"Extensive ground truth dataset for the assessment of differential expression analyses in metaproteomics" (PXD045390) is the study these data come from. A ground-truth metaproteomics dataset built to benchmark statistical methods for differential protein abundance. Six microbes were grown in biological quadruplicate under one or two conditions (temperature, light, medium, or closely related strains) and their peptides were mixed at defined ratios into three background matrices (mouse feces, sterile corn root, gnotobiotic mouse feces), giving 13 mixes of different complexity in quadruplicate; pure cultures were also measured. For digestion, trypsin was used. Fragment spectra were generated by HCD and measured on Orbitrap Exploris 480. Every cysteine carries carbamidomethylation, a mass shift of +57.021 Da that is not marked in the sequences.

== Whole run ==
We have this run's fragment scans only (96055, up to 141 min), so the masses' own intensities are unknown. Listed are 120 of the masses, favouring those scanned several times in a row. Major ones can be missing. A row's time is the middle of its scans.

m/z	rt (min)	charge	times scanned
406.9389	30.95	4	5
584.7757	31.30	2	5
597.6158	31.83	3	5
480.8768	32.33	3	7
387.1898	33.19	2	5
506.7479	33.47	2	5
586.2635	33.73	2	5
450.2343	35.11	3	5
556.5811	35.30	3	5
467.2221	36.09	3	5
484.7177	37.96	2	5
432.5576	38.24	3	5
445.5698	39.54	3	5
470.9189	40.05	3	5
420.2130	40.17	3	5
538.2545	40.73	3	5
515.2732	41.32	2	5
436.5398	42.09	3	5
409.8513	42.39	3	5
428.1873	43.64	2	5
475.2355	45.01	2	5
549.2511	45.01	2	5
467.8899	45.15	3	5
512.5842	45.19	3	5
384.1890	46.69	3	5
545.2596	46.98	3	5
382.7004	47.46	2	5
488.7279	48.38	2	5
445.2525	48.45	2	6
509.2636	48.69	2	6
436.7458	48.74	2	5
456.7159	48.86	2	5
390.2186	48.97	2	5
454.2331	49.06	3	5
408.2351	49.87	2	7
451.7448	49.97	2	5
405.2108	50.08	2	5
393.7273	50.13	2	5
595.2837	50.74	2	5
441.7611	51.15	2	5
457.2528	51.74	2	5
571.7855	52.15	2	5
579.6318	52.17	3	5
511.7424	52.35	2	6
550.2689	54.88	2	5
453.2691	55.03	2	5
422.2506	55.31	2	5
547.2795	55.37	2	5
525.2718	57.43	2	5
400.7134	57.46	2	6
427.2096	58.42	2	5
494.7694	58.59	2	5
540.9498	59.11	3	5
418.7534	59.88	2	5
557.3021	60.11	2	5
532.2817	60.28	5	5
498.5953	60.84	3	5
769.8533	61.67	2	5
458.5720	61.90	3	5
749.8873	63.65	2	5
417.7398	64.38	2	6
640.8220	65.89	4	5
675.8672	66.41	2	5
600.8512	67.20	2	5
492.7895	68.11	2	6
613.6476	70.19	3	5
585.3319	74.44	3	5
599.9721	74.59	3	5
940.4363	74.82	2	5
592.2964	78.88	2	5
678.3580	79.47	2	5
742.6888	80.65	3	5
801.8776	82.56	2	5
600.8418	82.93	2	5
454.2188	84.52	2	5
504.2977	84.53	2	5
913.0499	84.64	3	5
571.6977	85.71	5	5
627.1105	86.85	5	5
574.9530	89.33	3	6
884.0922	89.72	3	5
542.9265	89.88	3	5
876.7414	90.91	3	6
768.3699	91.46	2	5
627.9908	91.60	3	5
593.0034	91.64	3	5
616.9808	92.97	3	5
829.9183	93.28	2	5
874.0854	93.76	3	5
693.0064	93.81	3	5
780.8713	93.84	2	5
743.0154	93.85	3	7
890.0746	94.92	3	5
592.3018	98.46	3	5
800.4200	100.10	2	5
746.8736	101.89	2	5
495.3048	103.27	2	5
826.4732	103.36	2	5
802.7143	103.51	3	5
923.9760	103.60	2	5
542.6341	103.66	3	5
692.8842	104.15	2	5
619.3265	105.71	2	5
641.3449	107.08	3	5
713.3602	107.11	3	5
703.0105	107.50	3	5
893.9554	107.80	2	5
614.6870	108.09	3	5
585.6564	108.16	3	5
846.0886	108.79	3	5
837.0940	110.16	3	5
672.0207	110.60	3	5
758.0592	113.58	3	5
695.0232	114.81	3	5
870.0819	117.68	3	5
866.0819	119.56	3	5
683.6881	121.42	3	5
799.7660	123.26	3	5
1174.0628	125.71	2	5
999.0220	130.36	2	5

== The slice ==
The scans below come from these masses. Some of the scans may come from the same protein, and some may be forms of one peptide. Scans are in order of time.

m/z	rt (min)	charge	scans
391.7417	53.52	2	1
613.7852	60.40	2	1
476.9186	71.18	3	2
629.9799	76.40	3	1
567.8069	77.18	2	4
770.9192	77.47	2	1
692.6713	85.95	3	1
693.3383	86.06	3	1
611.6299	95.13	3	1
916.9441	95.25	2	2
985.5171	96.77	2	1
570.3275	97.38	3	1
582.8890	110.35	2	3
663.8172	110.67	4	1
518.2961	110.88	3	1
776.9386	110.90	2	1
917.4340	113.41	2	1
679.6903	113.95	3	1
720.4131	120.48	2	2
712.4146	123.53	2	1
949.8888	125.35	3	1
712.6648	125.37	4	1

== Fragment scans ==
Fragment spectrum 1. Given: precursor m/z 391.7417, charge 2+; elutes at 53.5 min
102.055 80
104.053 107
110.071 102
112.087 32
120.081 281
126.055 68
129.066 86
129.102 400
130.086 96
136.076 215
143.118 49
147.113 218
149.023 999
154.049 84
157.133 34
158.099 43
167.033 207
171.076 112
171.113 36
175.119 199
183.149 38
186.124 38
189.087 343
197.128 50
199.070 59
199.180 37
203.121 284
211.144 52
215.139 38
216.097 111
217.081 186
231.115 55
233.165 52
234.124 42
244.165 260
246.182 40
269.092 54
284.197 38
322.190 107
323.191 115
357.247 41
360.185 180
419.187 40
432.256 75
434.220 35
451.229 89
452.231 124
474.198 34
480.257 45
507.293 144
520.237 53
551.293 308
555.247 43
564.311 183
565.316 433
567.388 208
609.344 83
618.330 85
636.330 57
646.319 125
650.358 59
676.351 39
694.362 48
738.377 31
Best match: TNPLLPK
Posterior probability: 0.90
Close rivals: nothing close
Marked peaks: 129.102: y1-H2O | 244.165: y2 | 147.113: y1 | 567.388: y5 | 216.097: b2 | 130.086: y1-NH3 | 199.070: b2-NH3 | 357.247: y3 | 284.197: y5²⁺

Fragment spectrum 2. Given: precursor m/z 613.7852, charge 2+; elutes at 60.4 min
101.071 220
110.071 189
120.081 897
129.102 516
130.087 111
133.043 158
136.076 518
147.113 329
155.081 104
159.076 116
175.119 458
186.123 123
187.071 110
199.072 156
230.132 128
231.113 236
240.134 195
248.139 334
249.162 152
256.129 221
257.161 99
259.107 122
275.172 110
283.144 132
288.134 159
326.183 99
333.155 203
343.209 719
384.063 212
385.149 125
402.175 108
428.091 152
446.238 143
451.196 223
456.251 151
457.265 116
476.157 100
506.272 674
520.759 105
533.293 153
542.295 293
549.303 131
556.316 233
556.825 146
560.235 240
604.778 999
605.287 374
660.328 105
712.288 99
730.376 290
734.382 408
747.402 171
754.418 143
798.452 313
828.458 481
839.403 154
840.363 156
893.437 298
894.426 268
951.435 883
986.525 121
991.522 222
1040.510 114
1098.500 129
Best match: QFGCEVYPAR
Posterior probability: 0.99
Close rivals: nothing close
Marked peaks: 604.778: p-H2O²⁺ | 120.081: imm F | 951.435: y8 | 343.209: y3 | 506.272: y4 | 136.076: imm Y | 175.119: y1 | 734.382: y6 | 248.139: a2 | 101.071: a1 | 333.155: b3 | 133.043: imm C(cam) | 1098.500: y9 | 259.107: b2-NH3 | 476.157: b4-NH3 | 326.183: y3-NH3

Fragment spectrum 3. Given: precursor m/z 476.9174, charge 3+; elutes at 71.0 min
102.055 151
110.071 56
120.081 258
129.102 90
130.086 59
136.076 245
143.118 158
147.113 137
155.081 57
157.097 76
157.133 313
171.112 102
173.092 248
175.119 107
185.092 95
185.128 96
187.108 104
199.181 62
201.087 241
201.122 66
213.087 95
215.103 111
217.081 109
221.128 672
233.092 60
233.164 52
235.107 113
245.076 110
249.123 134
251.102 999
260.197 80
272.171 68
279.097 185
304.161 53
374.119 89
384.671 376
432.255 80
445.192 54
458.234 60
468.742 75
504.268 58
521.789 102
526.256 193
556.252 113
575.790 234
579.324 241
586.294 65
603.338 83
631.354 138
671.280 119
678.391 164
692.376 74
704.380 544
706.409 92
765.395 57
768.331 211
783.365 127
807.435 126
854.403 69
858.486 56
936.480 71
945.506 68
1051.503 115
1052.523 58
Best match: AEVSPSNISFHLK
Posterior probability: 0.90
Close rivals: nothing close
Marked peaks: 120.081: imm F | 173.092: a2 | 201.087: b2 | 102.055: imm E | 631.354: y5 | 147.113: y1 | 521.789: y9²⁺ | 129.102: y1-H2O | 260.197: y2 | 945.506: y8 | 130.086: y1-NH3 | 110.071: imm H | 858.486: y7
Probably co-isolated: DYVDEEVFKER/3 at m/z 476.89, with 175.119: y1 | 279.097: b2 | 304.161: y2 | 432.255: y3 | 579.324: y4 | 678.391: y5 | 807.435: y6 | 936.480: y7 | 1051.503: y8

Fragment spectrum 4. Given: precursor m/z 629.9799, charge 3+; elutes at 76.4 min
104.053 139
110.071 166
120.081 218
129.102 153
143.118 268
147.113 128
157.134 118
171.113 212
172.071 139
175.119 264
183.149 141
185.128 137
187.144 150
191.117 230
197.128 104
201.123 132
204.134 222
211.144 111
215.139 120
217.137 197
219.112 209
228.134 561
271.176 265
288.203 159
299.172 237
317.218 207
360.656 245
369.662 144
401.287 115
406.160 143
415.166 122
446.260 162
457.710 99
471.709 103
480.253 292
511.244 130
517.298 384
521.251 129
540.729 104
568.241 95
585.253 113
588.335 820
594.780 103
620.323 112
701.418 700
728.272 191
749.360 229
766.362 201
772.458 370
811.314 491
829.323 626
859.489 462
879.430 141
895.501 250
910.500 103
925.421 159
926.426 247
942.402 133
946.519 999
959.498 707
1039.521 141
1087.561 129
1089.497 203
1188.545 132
Best match: NTHGTGCTLSSALAAELGK
Posterior probability: 0.99
Close rivals: nothing close
Marked peaks: 946.519: y10 | 588.335: y6 | 701.418: y7 | 829.323: b8 | 811.314: b8-H2O | 859.489: y9 | 517.298: y5 | 772.458: y8 | 204.134: y2 | 317.218: y3 | 728.272: b7 | 110.071: imm H | 446.260: y4 | 129.102: y1-H2O | 187.144: TL-CO internal | 406.160: b8-H2O²⁺ | 185.128: AL internal | 942.402: b9 | 201.123: LS internal | 147.113: y1 | 415.166: b8²⁺ | 215.139: TL internal | 157.134: AL-CO internal | 585.253: b12-H2O²⁺ | 197.128: TL-H2O internal | 471.709: b9²⁺ | 568.241: b6
Probably co-isolated: AVGAPIEVAGM[Oxidation]AR/2 at m/z 629.33, with 171.113: b2 | 175.119: y1 | 228.134: b3 | 299.172: b4 | 521.251: y5 | 749.360: y7 | 959.498: y9 | 1087.561: y11

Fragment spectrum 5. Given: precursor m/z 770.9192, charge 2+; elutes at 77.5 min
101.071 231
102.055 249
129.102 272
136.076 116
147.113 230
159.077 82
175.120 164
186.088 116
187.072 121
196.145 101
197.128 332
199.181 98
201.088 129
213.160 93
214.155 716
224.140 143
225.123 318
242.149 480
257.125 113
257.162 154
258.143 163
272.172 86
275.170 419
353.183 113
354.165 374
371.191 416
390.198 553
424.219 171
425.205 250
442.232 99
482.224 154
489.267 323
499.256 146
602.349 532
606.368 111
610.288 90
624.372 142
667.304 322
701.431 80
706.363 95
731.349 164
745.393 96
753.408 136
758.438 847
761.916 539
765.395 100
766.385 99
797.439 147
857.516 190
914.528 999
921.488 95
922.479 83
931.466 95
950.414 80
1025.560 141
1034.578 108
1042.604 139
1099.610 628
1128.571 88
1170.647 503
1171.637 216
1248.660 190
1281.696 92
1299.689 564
Best match: QLEAGQGVGVLVDQK
Posterior probability: 0.99
Close rivals: nothing close
Marked peaks: 914.528: y9 | 758.438: y7 | 214.155: a2 | 1099.610: y11 | 1299.689: y13 | 390.198: y3 | 761.916: p-H2O²⁺ | 602.349: y5 | 1170.647: y12 | 242.149: b2 | 275.170: y2 | 371.191: b3 | 354.165: b3-NH3 | 489.267: y4 | 667.304: b7-NH3 | 225.123: b2-NH3 | 129.102: y1-H2O | 425.205: b4-NH3 | 102.055: imm E | 101.071: a1 | 147.113: y1 | 857.516: y8 | 1248.660: b13-H2O | 424.219: b4-H2O | 258.143: y2-NH3 | 257.162: y2-H2O | 482.224: b5-NH3 | 499.256: b5 | 224.140: b2-H2O | 1025.560: y10-NH3 | 201.088: EA internal | 186.088: GQ internal | 257.125: AGQ internal | 353.183: b3-H2O | 765.395: b8-H2O | 442.232: b4 | 921.488: b10-H2O | 213.160: VL internal | 610.288: b6-NH3

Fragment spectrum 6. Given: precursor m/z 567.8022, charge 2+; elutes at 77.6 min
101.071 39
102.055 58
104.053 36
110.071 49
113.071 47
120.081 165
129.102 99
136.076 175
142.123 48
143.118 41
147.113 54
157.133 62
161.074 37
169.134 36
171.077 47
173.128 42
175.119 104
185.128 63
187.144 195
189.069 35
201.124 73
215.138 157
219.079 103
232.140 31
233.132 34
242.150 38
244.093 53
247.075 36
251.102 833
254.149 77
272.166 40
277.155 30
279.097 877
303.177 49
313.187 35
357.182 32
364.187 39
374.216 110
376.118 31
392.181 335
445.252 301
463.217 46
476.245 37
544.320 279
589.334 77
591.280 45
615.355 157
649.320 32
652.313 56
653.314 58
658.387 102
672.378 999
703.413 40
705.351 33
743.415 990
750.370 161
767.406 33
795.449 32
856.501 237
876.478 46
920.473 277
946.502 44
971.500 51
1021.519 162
Best match: DYLAGAVAAAGR
Posterior probability: 0.90
Close rivals: nothing close
Marked peaks: 672.378: y8 | 743.415: y9 | 279.097: b2 | 251.102: a2 | 392.181: b3 | 445.252: y5 | 544.320: y6 | 856.501: y10 | 136.076: imm Y | 615.355: y7 | 374.216: y4 | 175.119: y1 | 185.128: LA internal | 157.133: LA-CO internal | 303.177: y3 | 463.217: b4 | 591.280: b6 | 364.187: a3 | 242.150: LAG internal | 313.187: LAGA internal | 232.140: y2 | 277.155: YL internal
Probably co-isolated: ITGITEEIMK/2 at m/z 567.81, with 147.113: y1 | 215.138: b2 | 649.320: y5 | 750.370: y6 | 920.473: y8 | 1021.519: y9

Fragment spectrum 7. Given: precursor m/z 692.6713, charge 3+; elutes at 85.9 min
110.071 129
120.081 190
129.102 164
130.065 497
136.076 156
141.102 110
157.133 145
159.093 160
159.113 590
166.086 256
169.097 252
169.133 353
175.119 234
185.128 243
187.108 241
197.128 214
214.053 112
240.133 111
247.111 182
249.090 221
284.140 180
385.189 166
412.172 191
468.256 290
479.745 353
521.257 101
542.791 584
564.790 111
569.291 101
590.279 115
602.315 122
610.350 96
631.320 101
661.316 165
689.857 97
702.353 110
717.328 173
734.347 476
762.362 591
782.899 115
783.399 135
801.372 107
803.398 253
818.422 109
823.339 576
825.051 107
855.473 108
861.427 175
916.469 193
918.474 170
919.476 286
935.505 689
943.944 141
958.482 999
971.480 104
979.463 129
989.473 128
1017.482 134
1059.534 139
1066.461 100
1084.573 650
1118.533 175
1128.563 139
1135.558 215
Best match: DKNYNVPWTPVTADNVDK
Posterior probability: 0.90
Close rivals: nothing close
Marked peaks: 958.482: y9 | 762.362: y7 | 734.347: b6 | 479.745: y9²⁺ | 1118.533: b9 | 861.427: y8 | 717.328: b6-NH3 | 385.189: PWT internal | 661.316: y6 | 129.102: y1-H2O | 159.093: imm W | 136.076: imm Y | 1059.534: y10 | 1017.482: b8 | 590.279: y5 | 521.257: y10-H2O²⁺
Probably co-isolated: TSIPALTADIGGNR/2 at m/z 693.37, with 175.119: y1 | 631.320: y6 | 702.353: y7 | 803.398: y8 | 1084.573: y11

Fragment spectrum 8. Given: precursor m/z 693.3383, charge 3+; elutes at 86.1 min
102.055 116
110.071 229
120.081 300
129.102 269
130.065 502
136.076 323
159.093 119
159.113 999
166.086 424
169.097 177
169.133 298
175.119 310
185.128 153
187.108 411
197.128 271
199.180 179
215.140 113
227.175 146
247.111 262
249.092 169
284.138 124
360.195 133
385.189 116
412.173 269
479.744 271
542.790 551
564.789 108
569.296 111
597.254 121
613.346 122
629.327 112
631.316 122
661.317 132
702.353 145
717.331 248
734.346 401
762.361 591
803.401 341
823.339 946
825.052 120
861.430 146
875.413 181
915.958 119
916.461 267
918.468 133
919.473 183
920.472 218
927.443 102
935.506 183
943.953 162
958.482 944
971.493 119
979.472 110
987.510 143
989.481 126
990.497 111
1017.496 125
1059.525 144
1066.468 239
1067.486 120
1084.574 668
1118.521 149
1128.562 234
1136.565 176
Best match: DKNYNVPWTPVTADNVDK as its M+2 isotope
Posterior probability: 0.90
Close rivals: nothing close
Marked peaks: 958.482: y9 | 762.361: y7 | 734.346: b6 | 136.076: imm Y | 479.744: y9²⁺ | 129.102: y1-H2O | 1118.521: b9 | 861.430: y8 | 1059.525: y10 | 661.317: y6 | 159.093: imm W | 385.189: PWT internal

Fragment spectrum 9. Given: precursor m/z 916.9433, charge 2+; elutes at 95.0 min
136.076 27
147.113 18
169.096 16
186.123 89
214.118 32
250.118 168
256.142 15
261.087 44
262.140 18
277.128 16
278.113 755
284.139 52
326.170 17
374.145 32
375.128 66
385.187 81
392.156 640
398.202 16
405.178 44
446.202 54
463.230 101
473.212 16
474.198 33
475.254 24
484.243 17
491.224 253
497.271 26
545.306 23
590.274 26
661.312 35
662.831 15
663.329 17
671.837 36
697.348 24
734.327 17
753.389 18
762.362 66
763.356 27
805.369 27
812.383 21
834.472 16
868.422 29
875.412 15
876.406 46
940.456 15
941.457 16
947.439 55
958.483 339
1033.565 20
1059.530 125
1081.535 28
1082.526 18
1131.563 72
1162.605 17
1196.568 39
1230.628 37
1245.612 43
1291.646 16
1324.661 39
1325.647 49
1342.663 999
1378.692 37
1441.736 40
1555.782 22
Relative to scan 7, the neutral mass is about 243.12 Da lighter. The peaks in common include that scan's y5, y6, y7, y9 and y10. Shifted by that mass: scan 7's b6 to 491.224 (b4 here), b9 to 875.412 (b7 here).
Best match: NYNVPWTPVTADNVDK
Posterior probability: 0.99
Close rivals: nothing close
Marked peaks: 1342.663: y12 | 278.113: b2 | 392.156: b3 | 958.483: y9 | 491.224: b4 | 250.118: a2 | 1059.530: y10 | 463.230: a4 | 186.123: NV-CO internal | 385.187: PWT internal | 375.128: b3-NH3 | 762.362: y7 | 284.139: PW internal | 1325.647: y12-NH3 | 261.087: b2-NH3 | 1245.612: y11 | 1441.736: y13 | 1324.661: y12-H2O | 671.837: y12²⁺ | 661.312: y6 | 474.198: b4-NH3 | 374.145: b3-H2O | 214.118: NV internal | 136.076: imm Y | 590.274: y5 | 475.254: y4 | 1555.782: y14 | 147.113: y1 | 262.140: y2 | 484.243: PVTAD internal | 663.329: y12-H2O²⁺ M+1 | 941.457: y9-NH3 | 473.212: b4-H2O | 662.831: y12-H2O²⁺ | 256.142: PW-CO internal | 875.412: b7

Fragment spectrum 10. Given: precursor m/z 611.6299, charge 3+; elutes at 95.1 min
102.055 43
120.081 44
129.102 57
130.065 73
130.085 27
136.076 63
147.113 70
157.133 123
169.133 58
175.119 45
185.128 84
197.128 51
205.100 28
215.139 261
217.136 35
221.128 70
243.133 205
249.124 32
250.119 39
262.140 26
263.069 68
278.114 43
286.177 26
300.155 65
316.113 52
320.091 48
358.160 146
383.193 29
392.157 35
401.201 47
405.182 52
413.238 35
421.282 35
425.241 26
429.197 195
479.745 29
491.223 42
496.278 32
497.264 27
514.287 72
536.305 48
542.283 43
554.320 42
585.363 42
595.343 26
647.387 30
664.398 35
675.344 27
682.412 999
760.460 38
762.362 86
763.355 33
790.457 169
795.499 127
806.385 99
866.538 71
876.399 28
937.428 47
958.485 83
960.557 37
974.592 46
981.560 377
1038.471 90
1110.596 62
Same neutral mass as scan 9, at another charge and at about the same time. The peaks in common include scan 9's b2, b3, b4, y1, y2, y7 and y9.
Best match: NYNVPWTPVTADNVDK
Posterior probability: 0.90
Close rivals: nothing close
Marked peaks: 762.362: y7 | 958.485: y9 | 147.113: y1 | 136.076: imm Y | 129.102: y1-H2O | 278.114: b2 | 491.223: b4 | 250.119: a2 | 392.157: b3 | 479.745: y9²⁺ | 130.085: y1-NH3 | 262.140: y2
Probably co-isolated: LEDALPPLIDK/2 at m/z 612.35, with 243.133: b2 | 358.160: b3 | 429.197: b4 | 542.283: b5 | 585.363: y5 | 682.412: y6 | 795.499: y7 | 866.538: y8 | 981.560: y9

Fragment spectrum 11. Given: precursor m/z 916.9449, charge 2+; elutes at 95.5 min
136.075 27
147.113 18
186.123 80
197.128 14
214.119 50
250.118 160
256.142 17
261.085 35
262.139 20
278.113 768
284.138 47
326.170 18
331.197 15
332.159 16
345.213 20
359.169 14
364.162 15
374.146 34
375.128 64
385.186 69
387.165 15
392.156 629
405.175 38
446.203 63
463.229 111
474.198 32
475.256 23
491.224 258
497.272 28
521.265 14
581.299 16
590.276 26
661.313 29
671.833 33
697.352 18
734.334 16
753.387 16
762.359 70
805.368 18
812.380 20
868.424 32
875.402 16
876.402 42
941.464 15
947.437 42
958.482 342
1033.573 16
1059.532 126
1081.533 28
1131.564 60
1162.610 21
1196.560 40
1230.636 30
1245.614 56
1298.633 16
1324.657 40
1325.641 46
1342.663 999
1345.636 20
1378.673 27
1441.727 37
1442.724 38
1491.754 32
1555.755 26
Same precursor as scan 9 and at about the same time. Shared peaks include that scan's y6, y7, y9, y10, y11, y12, y12²⁺ and y13.
Best match: NYNVPWTPVTADNVDK
Posterior probability: 0.99
Close rivals: nothing close
Marked peaks: 1342.663: y12 | 278.113: b2 | 392.156: b3 | 958.482: y9 | 491.224: b4 | 250.118: a2 | 1059.532: y10 | 463.229: a4 | 186.123: NV-CO internal | 762.359: y7 | 385.186: PWT internal | 375.128: b3-NH3 | 1245.614: y11 | 214.119: NV internal | 284.138: PW internal | 1325.641: y12-NH3 | 1324.657: y12-H2O | 1442.724: y13 M+1 | 1441.727: y13 | 261.085: b2-NH3 | 374.146: b3-H2O | 671.833: y12²⁺ | 474.198: b4-NH3 | 661.313: y6 | 136.075: imm Y | 590.276: y5 | 262.139: y2 | 147.113: y1 | 256.142: PW-CO internal | 875.402: b7 | 941.464: y9-NH3 | 364.162: a3 | 197.128: VP internal | 521.265: y10-H2O²⁺

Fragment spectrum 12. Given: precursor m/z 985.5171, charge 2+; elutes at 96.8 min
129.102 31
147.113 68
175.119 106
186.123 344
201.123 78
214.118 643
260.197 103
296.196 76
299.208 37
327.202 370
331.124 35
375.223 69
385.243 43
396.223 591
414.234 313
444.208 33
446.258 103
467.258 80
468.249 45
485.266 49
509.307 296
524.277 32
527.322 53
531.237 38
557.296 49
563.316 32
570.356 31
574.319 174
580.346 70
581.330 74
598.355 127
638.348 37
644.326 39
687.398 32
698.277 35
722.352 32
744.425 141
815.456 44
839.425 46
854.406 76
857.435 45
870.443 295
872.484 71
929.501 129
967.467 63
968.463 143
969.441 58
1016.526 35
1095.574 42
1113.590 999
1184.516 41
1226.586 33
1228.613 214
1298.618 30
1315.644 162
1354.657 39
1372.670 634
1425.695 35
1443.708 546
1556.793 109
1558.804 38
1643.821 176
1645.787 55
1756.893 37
Best match: NVLSIAGSDPSGGAGIQADLK
Posterior probability: 0.99
Close rivals: nothing close
Marked peaks: 1113.590: y12 | 214.118: b2 | 1372.670: y15 | 396.223: b4-H2O | 1443.708: y16 | 327.202: b3 | 186.123: a2 | 414.234: b4 | 509.307: b5-H2O | 870.443: y19-NH3²⁺ | 1228.613: y13 | 1643.821: y18 | 574.319: y5 | 1315.644: y14 | 744.425: y7 | 929.501: y10 | 598.355: b6 | 1556.793: y17 | 446.258: y4 | 260.197: y2 | 201.123: LS internal | 581.330: b6-NH3 | 872.484: y9 | 580.346: b6-H2O | 375.223: y3 | 147.113: y1 | 527.322: b5 | 557.296: y12²⁺ | 839.425: b9-H2O | 857.435: b9 | 815.456: y8 | 385.243: LSIA internal | 1095.574: y12-H2O | 1354.657: y15-H2O | 299.208: a3 | 1756.893: y19 | 638.348: b7-NH3 | 331.124: AGSD internal | 1016.526: y11 | 1425.695: y16-H2O | 1226.586: b14 | 687.398: y6 | 722.352: y16²⁺ | 570.356: a6 | 129.102: y1-H2O | 1298.618: y14-NH3

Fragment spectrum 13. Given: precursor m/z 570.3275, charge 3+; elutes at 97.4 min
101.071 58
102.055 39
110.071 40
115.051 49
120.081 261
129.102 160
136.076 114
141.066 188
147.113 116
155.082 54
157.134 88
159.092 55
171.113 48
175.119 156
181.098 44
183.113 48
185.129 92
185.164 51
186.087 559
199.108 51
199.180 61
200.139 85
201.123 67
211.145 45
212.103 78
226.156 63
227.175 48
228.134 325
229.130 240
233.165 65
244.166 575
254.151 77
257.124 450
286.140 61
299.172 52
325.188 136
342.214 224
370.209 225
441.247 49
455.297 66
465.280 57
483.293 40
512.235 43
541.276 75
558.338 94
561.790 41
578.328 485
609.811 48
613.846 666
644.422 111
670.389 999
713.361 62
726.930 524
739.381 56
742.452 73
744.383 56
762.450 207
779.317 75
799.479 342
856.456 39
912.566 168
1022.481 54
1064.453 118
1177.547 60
Best match: GGAALLAPEAVDVLTRR
Posterior probability: 0.99
Close rivals: nothing close
Marked peaks: 670.389: y12²⁺ | 613.846: y11²⁺ | 186.087: b3 | 726.930: y13²⁺ | 578.328: y10²⁺ | 257.124: b4 | 229.130: a4 | 370.209: b5 | 342.214: a5 | 762.450: y14²⁺ | 175.119: y1 | 644.422: y5 | 185.129: AL internal | 157.134: AL-CO internal | 455.297: a6 | 286.140: AVD internal | 199.180: LL-CO internal | 465.280: y8²⁺ | 115.051: b2 | 227.175: LL internal | 171.113: AV internal | 512.235: PEAVD internal | 483.293: b6 | 102.055: imm E

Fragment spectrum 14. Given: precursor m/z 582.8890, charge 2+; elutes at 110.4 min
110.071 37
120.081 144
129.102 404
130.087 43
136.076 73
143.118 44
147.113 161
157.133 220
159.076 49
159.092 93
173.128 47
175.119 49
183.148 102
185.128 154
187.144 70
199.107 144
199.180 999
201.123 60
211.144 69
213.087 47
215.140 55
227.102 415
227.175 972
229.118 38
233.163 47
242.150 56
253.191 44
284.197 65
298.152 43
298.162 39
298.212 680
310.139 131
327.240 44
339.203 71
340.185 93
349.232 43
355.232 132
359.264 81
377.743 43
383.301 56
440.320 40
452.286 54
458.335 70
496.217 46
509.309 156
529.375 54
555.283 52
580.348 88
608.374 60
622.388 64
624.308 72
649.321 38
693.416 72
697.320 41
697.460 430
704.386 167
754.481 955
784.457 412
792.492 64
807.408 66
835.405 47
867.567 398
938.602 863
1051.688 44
Best match: LLALGPAAVLVK
Posterior probability: 0.99
Close rivals: nothing close
Marked peaks: 199.180: a2 | 227.175: b2 | 754.481: y8 | 938.602: y10 | 298.212: b3 | 697.460: y7 | 129.102: y1-H2O | 867.567: y9 | 157.133: LA-CO internal | 147.113: y1 | 185.128: LA internal | 355.232: LALG internal | 359.264: y3 | 339.203: ALGP internal | 458.335: y4 | 284.197: AVL internal | 242.150: ALG internal | 452.286: PAAVL internal | 529.375: y5 | 1051.688: y11 | 349.232: y7²⁺ | 377.743: y8²⁺ | 130.087: y1-NH3 | 440.320: y4-H2O

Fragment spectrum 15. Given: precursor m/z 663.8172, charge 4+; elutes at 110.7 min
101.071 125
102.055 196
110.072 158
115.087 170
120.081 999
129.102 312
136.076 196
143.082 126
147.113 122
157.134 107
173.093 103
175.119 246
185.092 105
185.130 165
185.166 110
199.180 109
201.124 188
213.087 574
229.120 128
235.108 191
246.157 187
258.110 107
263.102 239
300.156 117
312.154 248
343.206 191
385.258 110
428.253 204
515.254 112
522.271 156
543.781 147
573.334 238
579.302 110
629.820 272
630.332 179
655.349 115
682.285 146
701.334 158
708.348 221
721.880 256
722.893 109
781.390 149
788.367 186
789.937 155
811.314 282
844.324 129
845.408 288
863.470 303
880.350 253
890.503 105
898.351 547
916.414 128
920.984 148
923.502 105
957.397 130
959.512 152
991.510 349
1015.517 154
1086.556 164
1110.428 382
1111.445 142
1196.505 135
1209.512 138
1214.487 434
Best match: GGHLDSDESPDVLATAAGLHWFEAR as its M+1 isotope
Posterior probability: 0.99
Close rivals: nothing close
Marked peaks: 120.081: imm F | 213.087: PD internal | 898.351: b9 | 1110.428: b11 | 845.408: y6 | 811.314: b8 | 629.820: y11²⁺ | 721.880: y13²⁺ | 880.350: b9-H2O | 312.154: PDV internal | 175.119: y1 | 708.348: y5 | 102.055: imm E | 201.124: LD-CO internal | 246.157: y2 | 115.087: AA-CO internal | 185.130: LA internal | 1086.556: y9 | 110.072: imm H | 522.271: y4 | 1015.517: y8 | 920.984: y17²⁺ | 543.781: y9²⁺ | 682.285: b7 | 1209.512: b12 | 229.120: LD internal | 143.082: AA internal | 579.302: y10²⁺ | 157.134: LA-CO internal | 185.092: SP internal | 173.093: AT internal

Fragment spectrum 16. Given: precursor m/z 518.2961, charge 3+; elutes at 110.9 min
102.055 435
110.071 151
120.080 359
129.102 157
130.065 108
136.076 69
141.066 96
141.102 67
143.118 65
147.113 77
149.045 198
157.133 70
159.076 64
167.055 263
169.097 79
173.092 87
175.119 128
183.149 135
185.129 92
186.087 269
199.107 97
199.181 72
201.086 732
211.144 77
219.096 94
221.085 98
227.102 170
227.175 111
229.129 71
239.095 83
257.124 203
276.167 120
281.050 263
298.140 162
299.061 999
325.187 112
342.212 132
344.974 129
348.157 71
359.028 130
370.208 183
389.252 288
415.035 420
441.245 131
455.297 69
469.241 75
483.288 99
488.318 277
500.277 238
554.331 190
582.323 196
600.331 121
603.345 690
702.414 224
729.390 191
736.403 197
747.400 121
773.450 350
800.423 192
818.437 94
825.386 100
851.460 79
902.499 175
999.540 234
Against scan 13, this peptide measures about 156.09 Da lighter. Recurring here: that scan's b3, b4, b5, b6 and y1. Shifted by that mass, divided by the ion's charge: that scan's y5 to 488.318 (y4 here), y10²⁺ to 500.277 (y9²⁺ here).
Best match: GGAALLAPEAVDVLTR
Posterior probability: 0.99
Close rivals: nothing close
Marked peaks: 603.345: y5 | 102.055: imm E | 773.450: y7 | 389.252: y3 | 488.318: y4 | 186.087: b3 | 500.277: y9²⁺ | 999.540: y9 | 702.414: y6 | 257.124: b4 | 554.331: b7 | 370.208: b5 | 902.499: y8 | 298.140: APE internal | 342.212: a5 | 175.119: y1 | 276.167: y2 | 483.288: b6 | 851.460: b10 | 229.129: a4 | 455.297: a6

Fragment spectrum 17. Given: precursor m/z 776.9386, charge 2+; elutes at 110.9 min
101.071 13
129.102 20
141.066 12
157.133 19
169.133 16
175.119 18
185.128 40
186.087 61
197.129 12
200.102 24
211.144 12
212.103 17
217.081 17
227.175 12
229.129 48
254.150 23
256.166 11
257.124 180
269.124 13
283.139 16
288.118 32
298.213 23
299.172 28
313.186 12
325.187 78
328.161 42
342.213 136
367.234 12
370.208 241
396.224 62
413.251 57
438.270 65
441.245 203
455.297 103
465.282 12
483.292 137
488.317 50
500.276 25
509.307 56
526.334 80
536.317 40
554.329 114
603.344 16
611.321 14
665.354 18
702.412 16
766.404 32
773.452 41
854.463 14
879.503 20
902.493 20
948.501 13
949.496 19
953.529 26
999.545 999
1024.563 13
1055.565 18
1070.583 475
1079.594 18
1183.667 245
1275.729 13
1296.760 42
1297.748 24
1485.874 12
Same neutral mass as scan 16, in a different charge state and at about the same time. The peaks in common include that scan's y1, y4, y5, y6, y7, y8, y9 and y9²⁺.
Best match: GGAALLAPEAVDVLTR
Posterior probability: 0.99
Close rivals: nothing close
Marked peaks: 999.545: y9 | 1070.583: y10 | 1183.667: y11 | 370.208: b5 | 257.124: b4 | 483.292: b6 | 342.213: a5 | 554.329: b7 | 455.297: a6 | 526.334: a7 | 186.087: b3 | 488.317: y4 | 229.129: a4 | 1296.760: y12 | 773.452: y7 | 185.128: AL internal | 536.317: b7-H2O | 500.276: y9²⁺ | 200.102: GAA internal | 298.213: ALL internal | 902.493: y8 | 157.133: AL-CO internal | 175.119: y1 | 603.344: y5 | 702.412: y6 | 313.186: GAAL internal | 227.175: LL internal | 465.282: b6-H2O | 256.166: AAL internal
Probably co-isolated: TDAISTQKPIPVTVLTGYLGAGK/3 at m/z 777.44, with 217.081: b2 | 288.118: b3 | 766.404: y8 | 1055.565: b10 | 1275.729: y13 | 1485.874: y15

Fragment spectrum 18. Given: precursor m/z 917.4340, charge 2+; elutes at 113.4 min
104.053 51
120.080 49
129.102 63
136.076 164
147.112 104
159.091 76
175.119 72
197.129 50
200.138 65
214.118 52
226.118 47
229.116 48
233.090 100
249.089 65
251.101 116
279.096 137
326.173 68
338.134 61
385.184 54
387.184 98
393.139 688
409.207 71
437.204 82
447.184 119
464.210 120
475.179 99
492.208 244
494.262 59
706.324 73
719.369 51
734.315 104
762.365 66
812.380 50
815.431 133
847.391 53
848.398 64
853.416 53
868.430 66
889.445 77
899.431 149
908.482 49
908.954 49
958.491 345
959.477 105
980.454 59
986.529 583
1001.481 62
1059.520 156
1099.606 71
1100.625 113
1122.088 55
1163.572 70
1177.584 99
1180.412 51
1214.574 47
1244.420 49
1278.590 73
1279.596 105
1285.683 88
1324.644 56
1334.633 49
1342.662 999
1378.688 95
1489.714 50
Compared with scan 11, the neutral mass is about 0.98 Da heavier. The peaks in common include that scan's y1, y7, y9, y10 and y12. Moved by the same mass: that scan's b2 to 279.096, b3 to 393.139, b4 to 492.208.
Best match: N[Deamidated]YNVPWTPVTADNVDK
Posterior probability: 0.85
Close rivals: none of these - 0.15
Marked peaks: 1342.662: y12 | 393.139: b3 | 958.491: y9 | 492.208: b4 | 136.076: imm Y | 1059.520: y10 | 279.096: b2 | 464.210: a4 | 251.101: a2 | 147.112: y1 | 475.179: b4-NH3 | 387.184: VTAD internal | 159.091: imm W | 762.365: y7 | 129.102: y1-H2O | 1324.644: y12-H2O | 385.184: PWT internal | 214.118: NV internal | 197.129: VP internal

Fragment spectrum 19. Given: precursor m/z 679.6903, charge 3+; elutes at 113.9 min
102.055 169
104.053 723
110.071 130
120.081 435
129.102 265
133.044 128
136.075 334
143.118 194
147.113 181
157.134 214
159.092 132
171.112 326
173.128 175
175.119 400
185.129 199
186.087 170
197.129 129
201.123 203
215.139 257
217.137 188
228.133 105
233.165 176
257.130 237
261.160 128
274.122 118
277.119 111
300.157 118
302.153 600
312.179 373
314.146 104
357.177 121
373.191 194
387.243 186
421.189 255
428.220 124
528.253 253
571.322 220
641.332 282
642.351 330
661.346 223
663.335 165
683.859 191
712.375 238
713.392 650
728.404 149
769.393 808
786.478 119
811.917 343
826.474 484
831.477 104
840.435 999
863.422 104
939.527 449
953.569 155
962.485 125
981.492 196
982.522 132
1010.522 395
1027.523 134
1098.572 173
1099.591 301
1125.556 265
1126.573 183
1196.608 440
Best match: IGMIANAGIADAVAGALTDHR
Posterior probability: 0.99
Close rivals: nothing close
Marked peaks: 840.435: y8 | 769.393: y7 | 104.053: imm M | 302.153: b3 | 1196.608: y12 | 175.119: y1 | 1010.522: y10 | 312.179: y2 | 811.917: y17²⁺ | 171.112: b2 | 641.332: y5 | 1125.556: y11 | 215.139: LT internal | 528.253: y4 | 712.375: y6 | 157.134: IA-CO internal | 185.129: IA internal | 143.118: a2 | 373.191: GMIA internal | 683.859: y14²⁺ | 1098.572: b12 | 186.087: AN internal | 1027.523: b11 | 110.071: imm H | 197.129: LT-H2O internal | 962.485: y20²⁺ | 357.177: GIAD internal | 300.157: IAD internal | 228.133: VAG internal | 314.146: ANAG internal
Probably co-isolated: FLCLLAAPEGIR/2 at m/z 680.38, with 261.160: b2 | 421.189: b3 | 571.322: y5 | 713.392: y7 | 826.474: y8 | 1099.591: y10

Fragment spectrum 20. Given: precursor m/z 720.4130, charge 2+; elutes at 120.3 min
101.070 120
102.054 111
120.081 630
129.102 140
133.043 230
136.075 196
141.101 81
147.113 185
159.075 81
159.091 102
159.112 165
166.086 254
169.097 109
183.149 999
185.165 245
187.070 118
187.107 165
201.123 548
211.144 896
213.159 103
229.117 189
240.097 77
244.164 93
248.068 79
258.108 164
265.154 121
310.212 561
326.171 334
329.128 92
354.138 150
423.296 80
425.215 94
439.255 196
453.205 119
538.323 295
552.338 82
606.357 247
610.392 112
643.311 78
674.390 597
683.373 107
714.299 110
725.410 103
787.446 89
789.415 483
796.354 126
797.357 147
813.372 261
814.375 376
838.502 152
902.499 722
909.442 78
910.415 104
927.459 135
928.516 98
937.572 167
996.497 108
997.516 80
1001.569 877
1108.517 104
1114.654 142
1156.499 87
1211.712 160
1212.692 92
Best match: DIPIVIDPVM[Oxidation]IAK
Posterior probability: 0.99
Close rivals: nothing close
Marked peaks: 1001.569: y9 | 902.499: y8 | 674.390: y6 | 310.212: PIV internal | 201.123: a2 | 789.415: y7 | 326.171: b3 | 538.323: b5 | 606.357: y11²⁺ | 439.255: b4 | 229.117: b2 | 147.113: y1 | 937.572: y9-CH4SO | 1211.712: y11 | 838.502: y8-CH4SO | 1114.654: y10 | 129.102: y1-H2O | 610.392: y6-CH4SO | 423.296: IPIV internal

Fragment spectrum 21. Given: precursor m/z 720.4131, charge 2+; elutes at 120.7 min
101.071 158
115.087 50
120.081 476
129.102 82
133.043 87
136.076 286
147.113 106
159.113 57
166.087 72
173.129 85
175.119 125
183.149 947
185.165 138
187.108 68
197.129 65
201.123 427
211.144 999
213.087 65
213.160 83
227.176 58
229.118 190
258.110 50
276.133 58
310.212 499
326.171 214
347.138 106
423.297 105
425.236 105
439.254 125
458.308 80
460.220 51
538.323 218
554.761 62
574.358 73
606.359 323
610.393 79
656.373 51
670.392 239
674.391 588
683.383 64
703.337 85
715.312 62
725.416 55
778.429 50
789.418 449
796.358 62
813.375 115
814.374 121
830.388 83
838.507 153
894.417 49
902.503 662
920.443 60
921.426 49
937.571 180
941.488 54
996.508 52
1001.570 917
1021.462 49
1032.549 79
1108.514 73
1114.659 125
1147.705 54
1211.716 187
The same precursor as scan 20 and at about the same time. Recurring here: that scan's y1, y6, y7, y8, y9, y10, y11 and y11²⁺.
Best match: DIPIVIDPVM[Oxidation]IAK
Posterior probability: 0.99
Close rivals: nothing close
Marked peaks: 1001.570: y9 | 902.503: y8 | 674.391: y6 | 310.212: PIV internal | 789.418: y7 | 201.123: a2 | 606.359: y11²⁺ | 538.323: b5 | 326.171: b3 | 229.118: b2 | 1211.716: y11 | 937.571: y9-CH4SO | 838.507: y8-CH4SO | 1114.659: y10 | 439.254: b4 | 147.113: y1 | 423.297: IPIV internal | 129.102: y1-H2O | 610.393: y6-CH4SO | 574.358: y11-CH4SO²⁺ | 725.416: y7-CH4SO | 1147.705: y11-CH4SO

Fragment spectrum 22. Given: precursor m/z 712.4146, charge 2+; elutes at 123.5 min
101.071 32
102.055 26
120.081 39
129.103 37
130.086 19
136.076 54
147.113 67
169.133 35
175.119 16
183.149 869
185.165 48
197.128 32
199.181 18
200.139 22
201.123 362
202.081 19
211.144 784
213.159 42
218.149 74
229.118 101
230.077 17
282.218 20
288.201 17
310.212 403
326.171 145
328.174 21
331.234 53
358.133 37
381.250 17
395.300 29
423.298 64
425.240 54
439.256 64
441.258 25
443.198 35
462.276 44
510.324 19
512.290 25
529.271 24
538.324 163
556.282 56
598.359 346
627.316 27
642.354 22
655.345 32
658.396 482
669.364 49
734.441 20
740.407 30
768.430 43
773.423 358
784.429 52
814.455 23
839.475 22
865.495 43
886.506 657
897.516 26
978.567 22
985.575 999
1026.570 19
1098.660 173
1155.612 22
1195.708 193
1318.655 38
Compared with scan 20, the neutral mass is about 16.00 Da lighter. The peaks in common include scan 20's b2, b3, b4, b5 and y1. Moved by the same mass: scan 20's y6 to 658.396, y7 to 773.423, y8 to 886.506, y9 to 985.575, y10 to 1098.660.
Best match: DIPIVIDPVMIAK
Posterior probability: 0.99
Close rivals: nothing close
Marked peaks: 985.575: y9 | 183.149: IP-CO internal | 211.144: IP internal | 886.506: y8 | 658.396: y6 | 310.212: PIV internal | 201.123: a2 | 773.423: y7 | 598.359: y11²⁺ | 1195.708: y11 | 1098.660: y10 | 538.324: b5 | 326.171: b3 | 229.118: b2 | 218.149: y2 | 147.113: y1 | 439.256: b4 | 423.298: IPIV internal | 425.240: VIDP internal | 331.234: y3 | 185.165: IV-CO internal | 462.276: y4 | 213.159: IV internal | 129.103: y1-H2O | 169.133: PV-CO internal | 443.198: DPVM internal | 197.128: PV internal | 512.290: PVMIA internal | 200.139: y2-H2O | 130.086: y1-NH3
Probably co-isolated: NDQLAYLYEELAALTGSHK/3 at m/z 712.70, with 230.077: b2 | 358.133: b3 | 529.271: y5 | 642.354: y6 | 784.429: y8 | 897.516: y9

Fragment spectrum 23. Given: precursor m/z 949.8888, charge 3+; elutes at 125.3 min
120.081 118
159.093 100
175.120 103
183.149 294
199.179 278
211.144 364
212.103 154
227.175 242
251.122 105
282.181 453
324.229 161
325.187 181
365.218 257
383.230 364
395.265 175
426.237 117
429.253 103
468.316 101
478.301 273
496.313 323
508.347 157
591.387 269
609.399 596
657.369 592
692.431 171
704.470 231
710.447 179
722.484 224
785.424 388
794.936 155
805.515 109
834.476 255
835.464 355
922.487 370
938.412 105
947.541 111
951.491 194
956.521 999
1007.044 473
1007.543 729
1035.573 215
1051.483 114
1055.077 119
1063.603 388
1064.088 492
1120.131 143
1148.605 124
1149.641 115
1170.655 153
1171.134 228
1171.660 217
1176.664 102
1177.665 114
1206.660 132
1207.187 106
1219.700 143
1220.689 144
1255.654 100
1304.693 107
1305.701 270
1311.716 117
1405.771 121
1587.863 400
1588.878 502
Best match: LLPLATLLTPNLPEAAALLHQPVATNR
Posterior probability: 0.99
Close rivals: nothing close
Marked peaks: 956.521: y18²⁺ | 1007.543: y19²⁺ M+1 | 609.399: b6 | 657.369: y6 | 1588.878: y15 M+1 | 1007.044: y19²⁺ | 282.181: PLA internal | 1587.863: y15 | 1063.603: y20²⁺ | 785.424: y7 | 922.487: y8 | 383.230: PLAT internal | 211.144: LP internal | 496.313: PLATL internal | 183.149: LP-CO internal | 199.179: a2 | 591.387: b6-H2O | 227.175: b2 | 704.470: b7-H2O | 722.484: b7 | 1035.573: y9 | 325.187: PNL internal | 395.265: LPLA internal | 324.229: b3 | 508.347: b5 | 212.103: PN internal | 1170.655: y22²⁺ | 1120.131: y21²⁺ | 1219.700: y11 | 1055.077: y20-NH3²⁺ | 426.237: LTPN internal | 175.120: y1

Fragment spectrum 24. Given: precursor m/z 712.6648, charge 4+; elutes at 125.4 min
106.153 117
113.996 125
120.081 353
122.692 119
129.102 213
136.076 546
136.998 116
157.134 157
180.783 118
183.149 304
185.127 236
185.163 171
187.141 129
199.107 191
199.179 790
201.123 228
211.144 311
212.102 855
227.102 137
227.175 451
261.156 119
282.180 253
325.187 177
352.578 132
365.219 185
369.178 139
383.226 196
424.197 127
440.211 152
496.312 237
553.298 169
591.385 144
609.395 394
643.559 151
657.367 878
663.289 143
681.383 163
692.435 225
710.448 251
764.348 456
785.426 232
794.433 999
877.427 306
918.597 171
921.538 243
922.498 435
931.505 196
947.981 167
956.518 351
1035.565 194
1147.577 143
The same neutral mass as scan 23, at another charge and at about the same time. Shared peaks include scan 23's b2, b6, y6, y7, y9 and y18²⁺.
Best match: LLPLATLLTPNLPEAAALLHQPVATNR
Posterior probability: 0.90
Close rivals: nothing close
Marked peaks: 794.433: y15²⁺ | 657.367: y6 | 199.179: a2 | 227.175: b2 | 609.395: b6 | 956.518: y18²⁺ | 282.180: PLA internal | 496.312: PLATL internal | 785.426: y7 | 383.226: PLAT internal | 1035.565: y9 | 325.187: PNL internal | 918.597: b9-H2O | 553.298: PEAAAL internal | 681.383: y13²⁺ | 440.211: PEAAA internal | 591.385: b6-H2O | 369.178: PEAA internal

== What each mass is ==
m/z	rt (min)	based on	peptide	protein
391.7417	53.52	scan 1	TNPLLPK	Lipid A acyltransferase (Q1MFH2)
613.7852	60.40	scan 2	QFGCEVYPAR	Lipid A acyltransferase (Q1MFH2)
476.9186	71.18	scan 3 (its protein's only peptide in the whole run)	AEVSPSNISFHLK	Transcriptional regulator (A0A154ID41) (rests on one peptide)
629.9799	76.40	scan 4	NTHGTGCTLSSALAAELGK	thiD
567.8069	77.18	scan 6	DYLAGAVAAAGR	thiD
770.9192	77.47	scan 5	QLEAGQGVGVLVDQK	Lipid A acyltransferase (Q1MFH2)
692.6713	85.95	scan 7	DKNYNVPWTPVTADNVDK	Solute-binding component of ABC transporter (Q1MIG8)
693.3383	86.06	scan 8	DKNYNVPWTPVTADNVDK as its M+2 isotope	Solute-binding component of ABC transporter (Q1MIG8)
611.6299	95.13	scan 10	NYNVPWTPVTADNVDK	Solute-binding component of ABC transporter (Q1MIG8)
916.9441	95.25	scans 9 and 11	NYNVPWTPVTADNVDK	Solute-binding component of ABC transporter (Q1MIG8)
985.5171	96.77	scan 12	NVLSIAGSDPSGGAGIQADLK	thiD
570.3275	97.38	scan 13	GGAALLAPEAVDVLTRR	thiD
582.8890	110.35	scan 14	LLALGPAAVLVK	thiD
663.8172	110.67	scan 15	GGHLDSDESPDVLATAAGLHWFEAR as its M+1 isotope	thiD
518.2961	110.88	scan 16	GGAALLAPEAVDVLTR	thiD
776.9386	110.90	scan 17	GGAALLAPEAVDVLTR	thiD
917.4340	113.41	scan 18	N[Deamidated]YNVPWTPVTADNVDK	Solute-binding component of ABC transporter (Q1MIG8)
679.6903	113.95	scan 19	IGMIANAGIADAVAGALTDHR	thiD
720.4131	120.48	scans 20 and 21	DIPIVIDPVM[Oxidation]IAK	thiD
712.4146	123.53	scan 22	DIPIVIDPVMIAK	thiD
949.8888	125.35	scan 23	LLPLATLLTPNLPEAAALLHQPVATNR	thiD
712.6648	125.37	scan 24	LLPLATLLTPNLPEAAALLHQPVATNR	thiD

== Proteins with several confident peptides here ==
- Scans 1, 2 and 5: 3 peptides of Lipid A acyltransferase (RL2812, Q1MFH2, Rhizobium johnstonii). These scans cover residues 196-210, 226-232 and 236-245 of its 311 residues.
- Scans 4, 6, 12, 13, 14, 15, 16, 17, 19, 20, 21, 22, 23 and 24: 10 peptides of hydroxymethylpyrimidine kinase (thiD, Q1M5U5, Rhizobium johnstonii). These scans cover residues 4-24, 77-154, 164-200, 206-224 and 237-248 of its 269 residues.
- Scans 7, 8, 9, 10, 11 and 18: 2 peptides of Solute-binding component of ABC transporter (RL1747, Q1MIG8, Rhizobium johnstonii). These scans cover residues 305-322 of its 328 residues.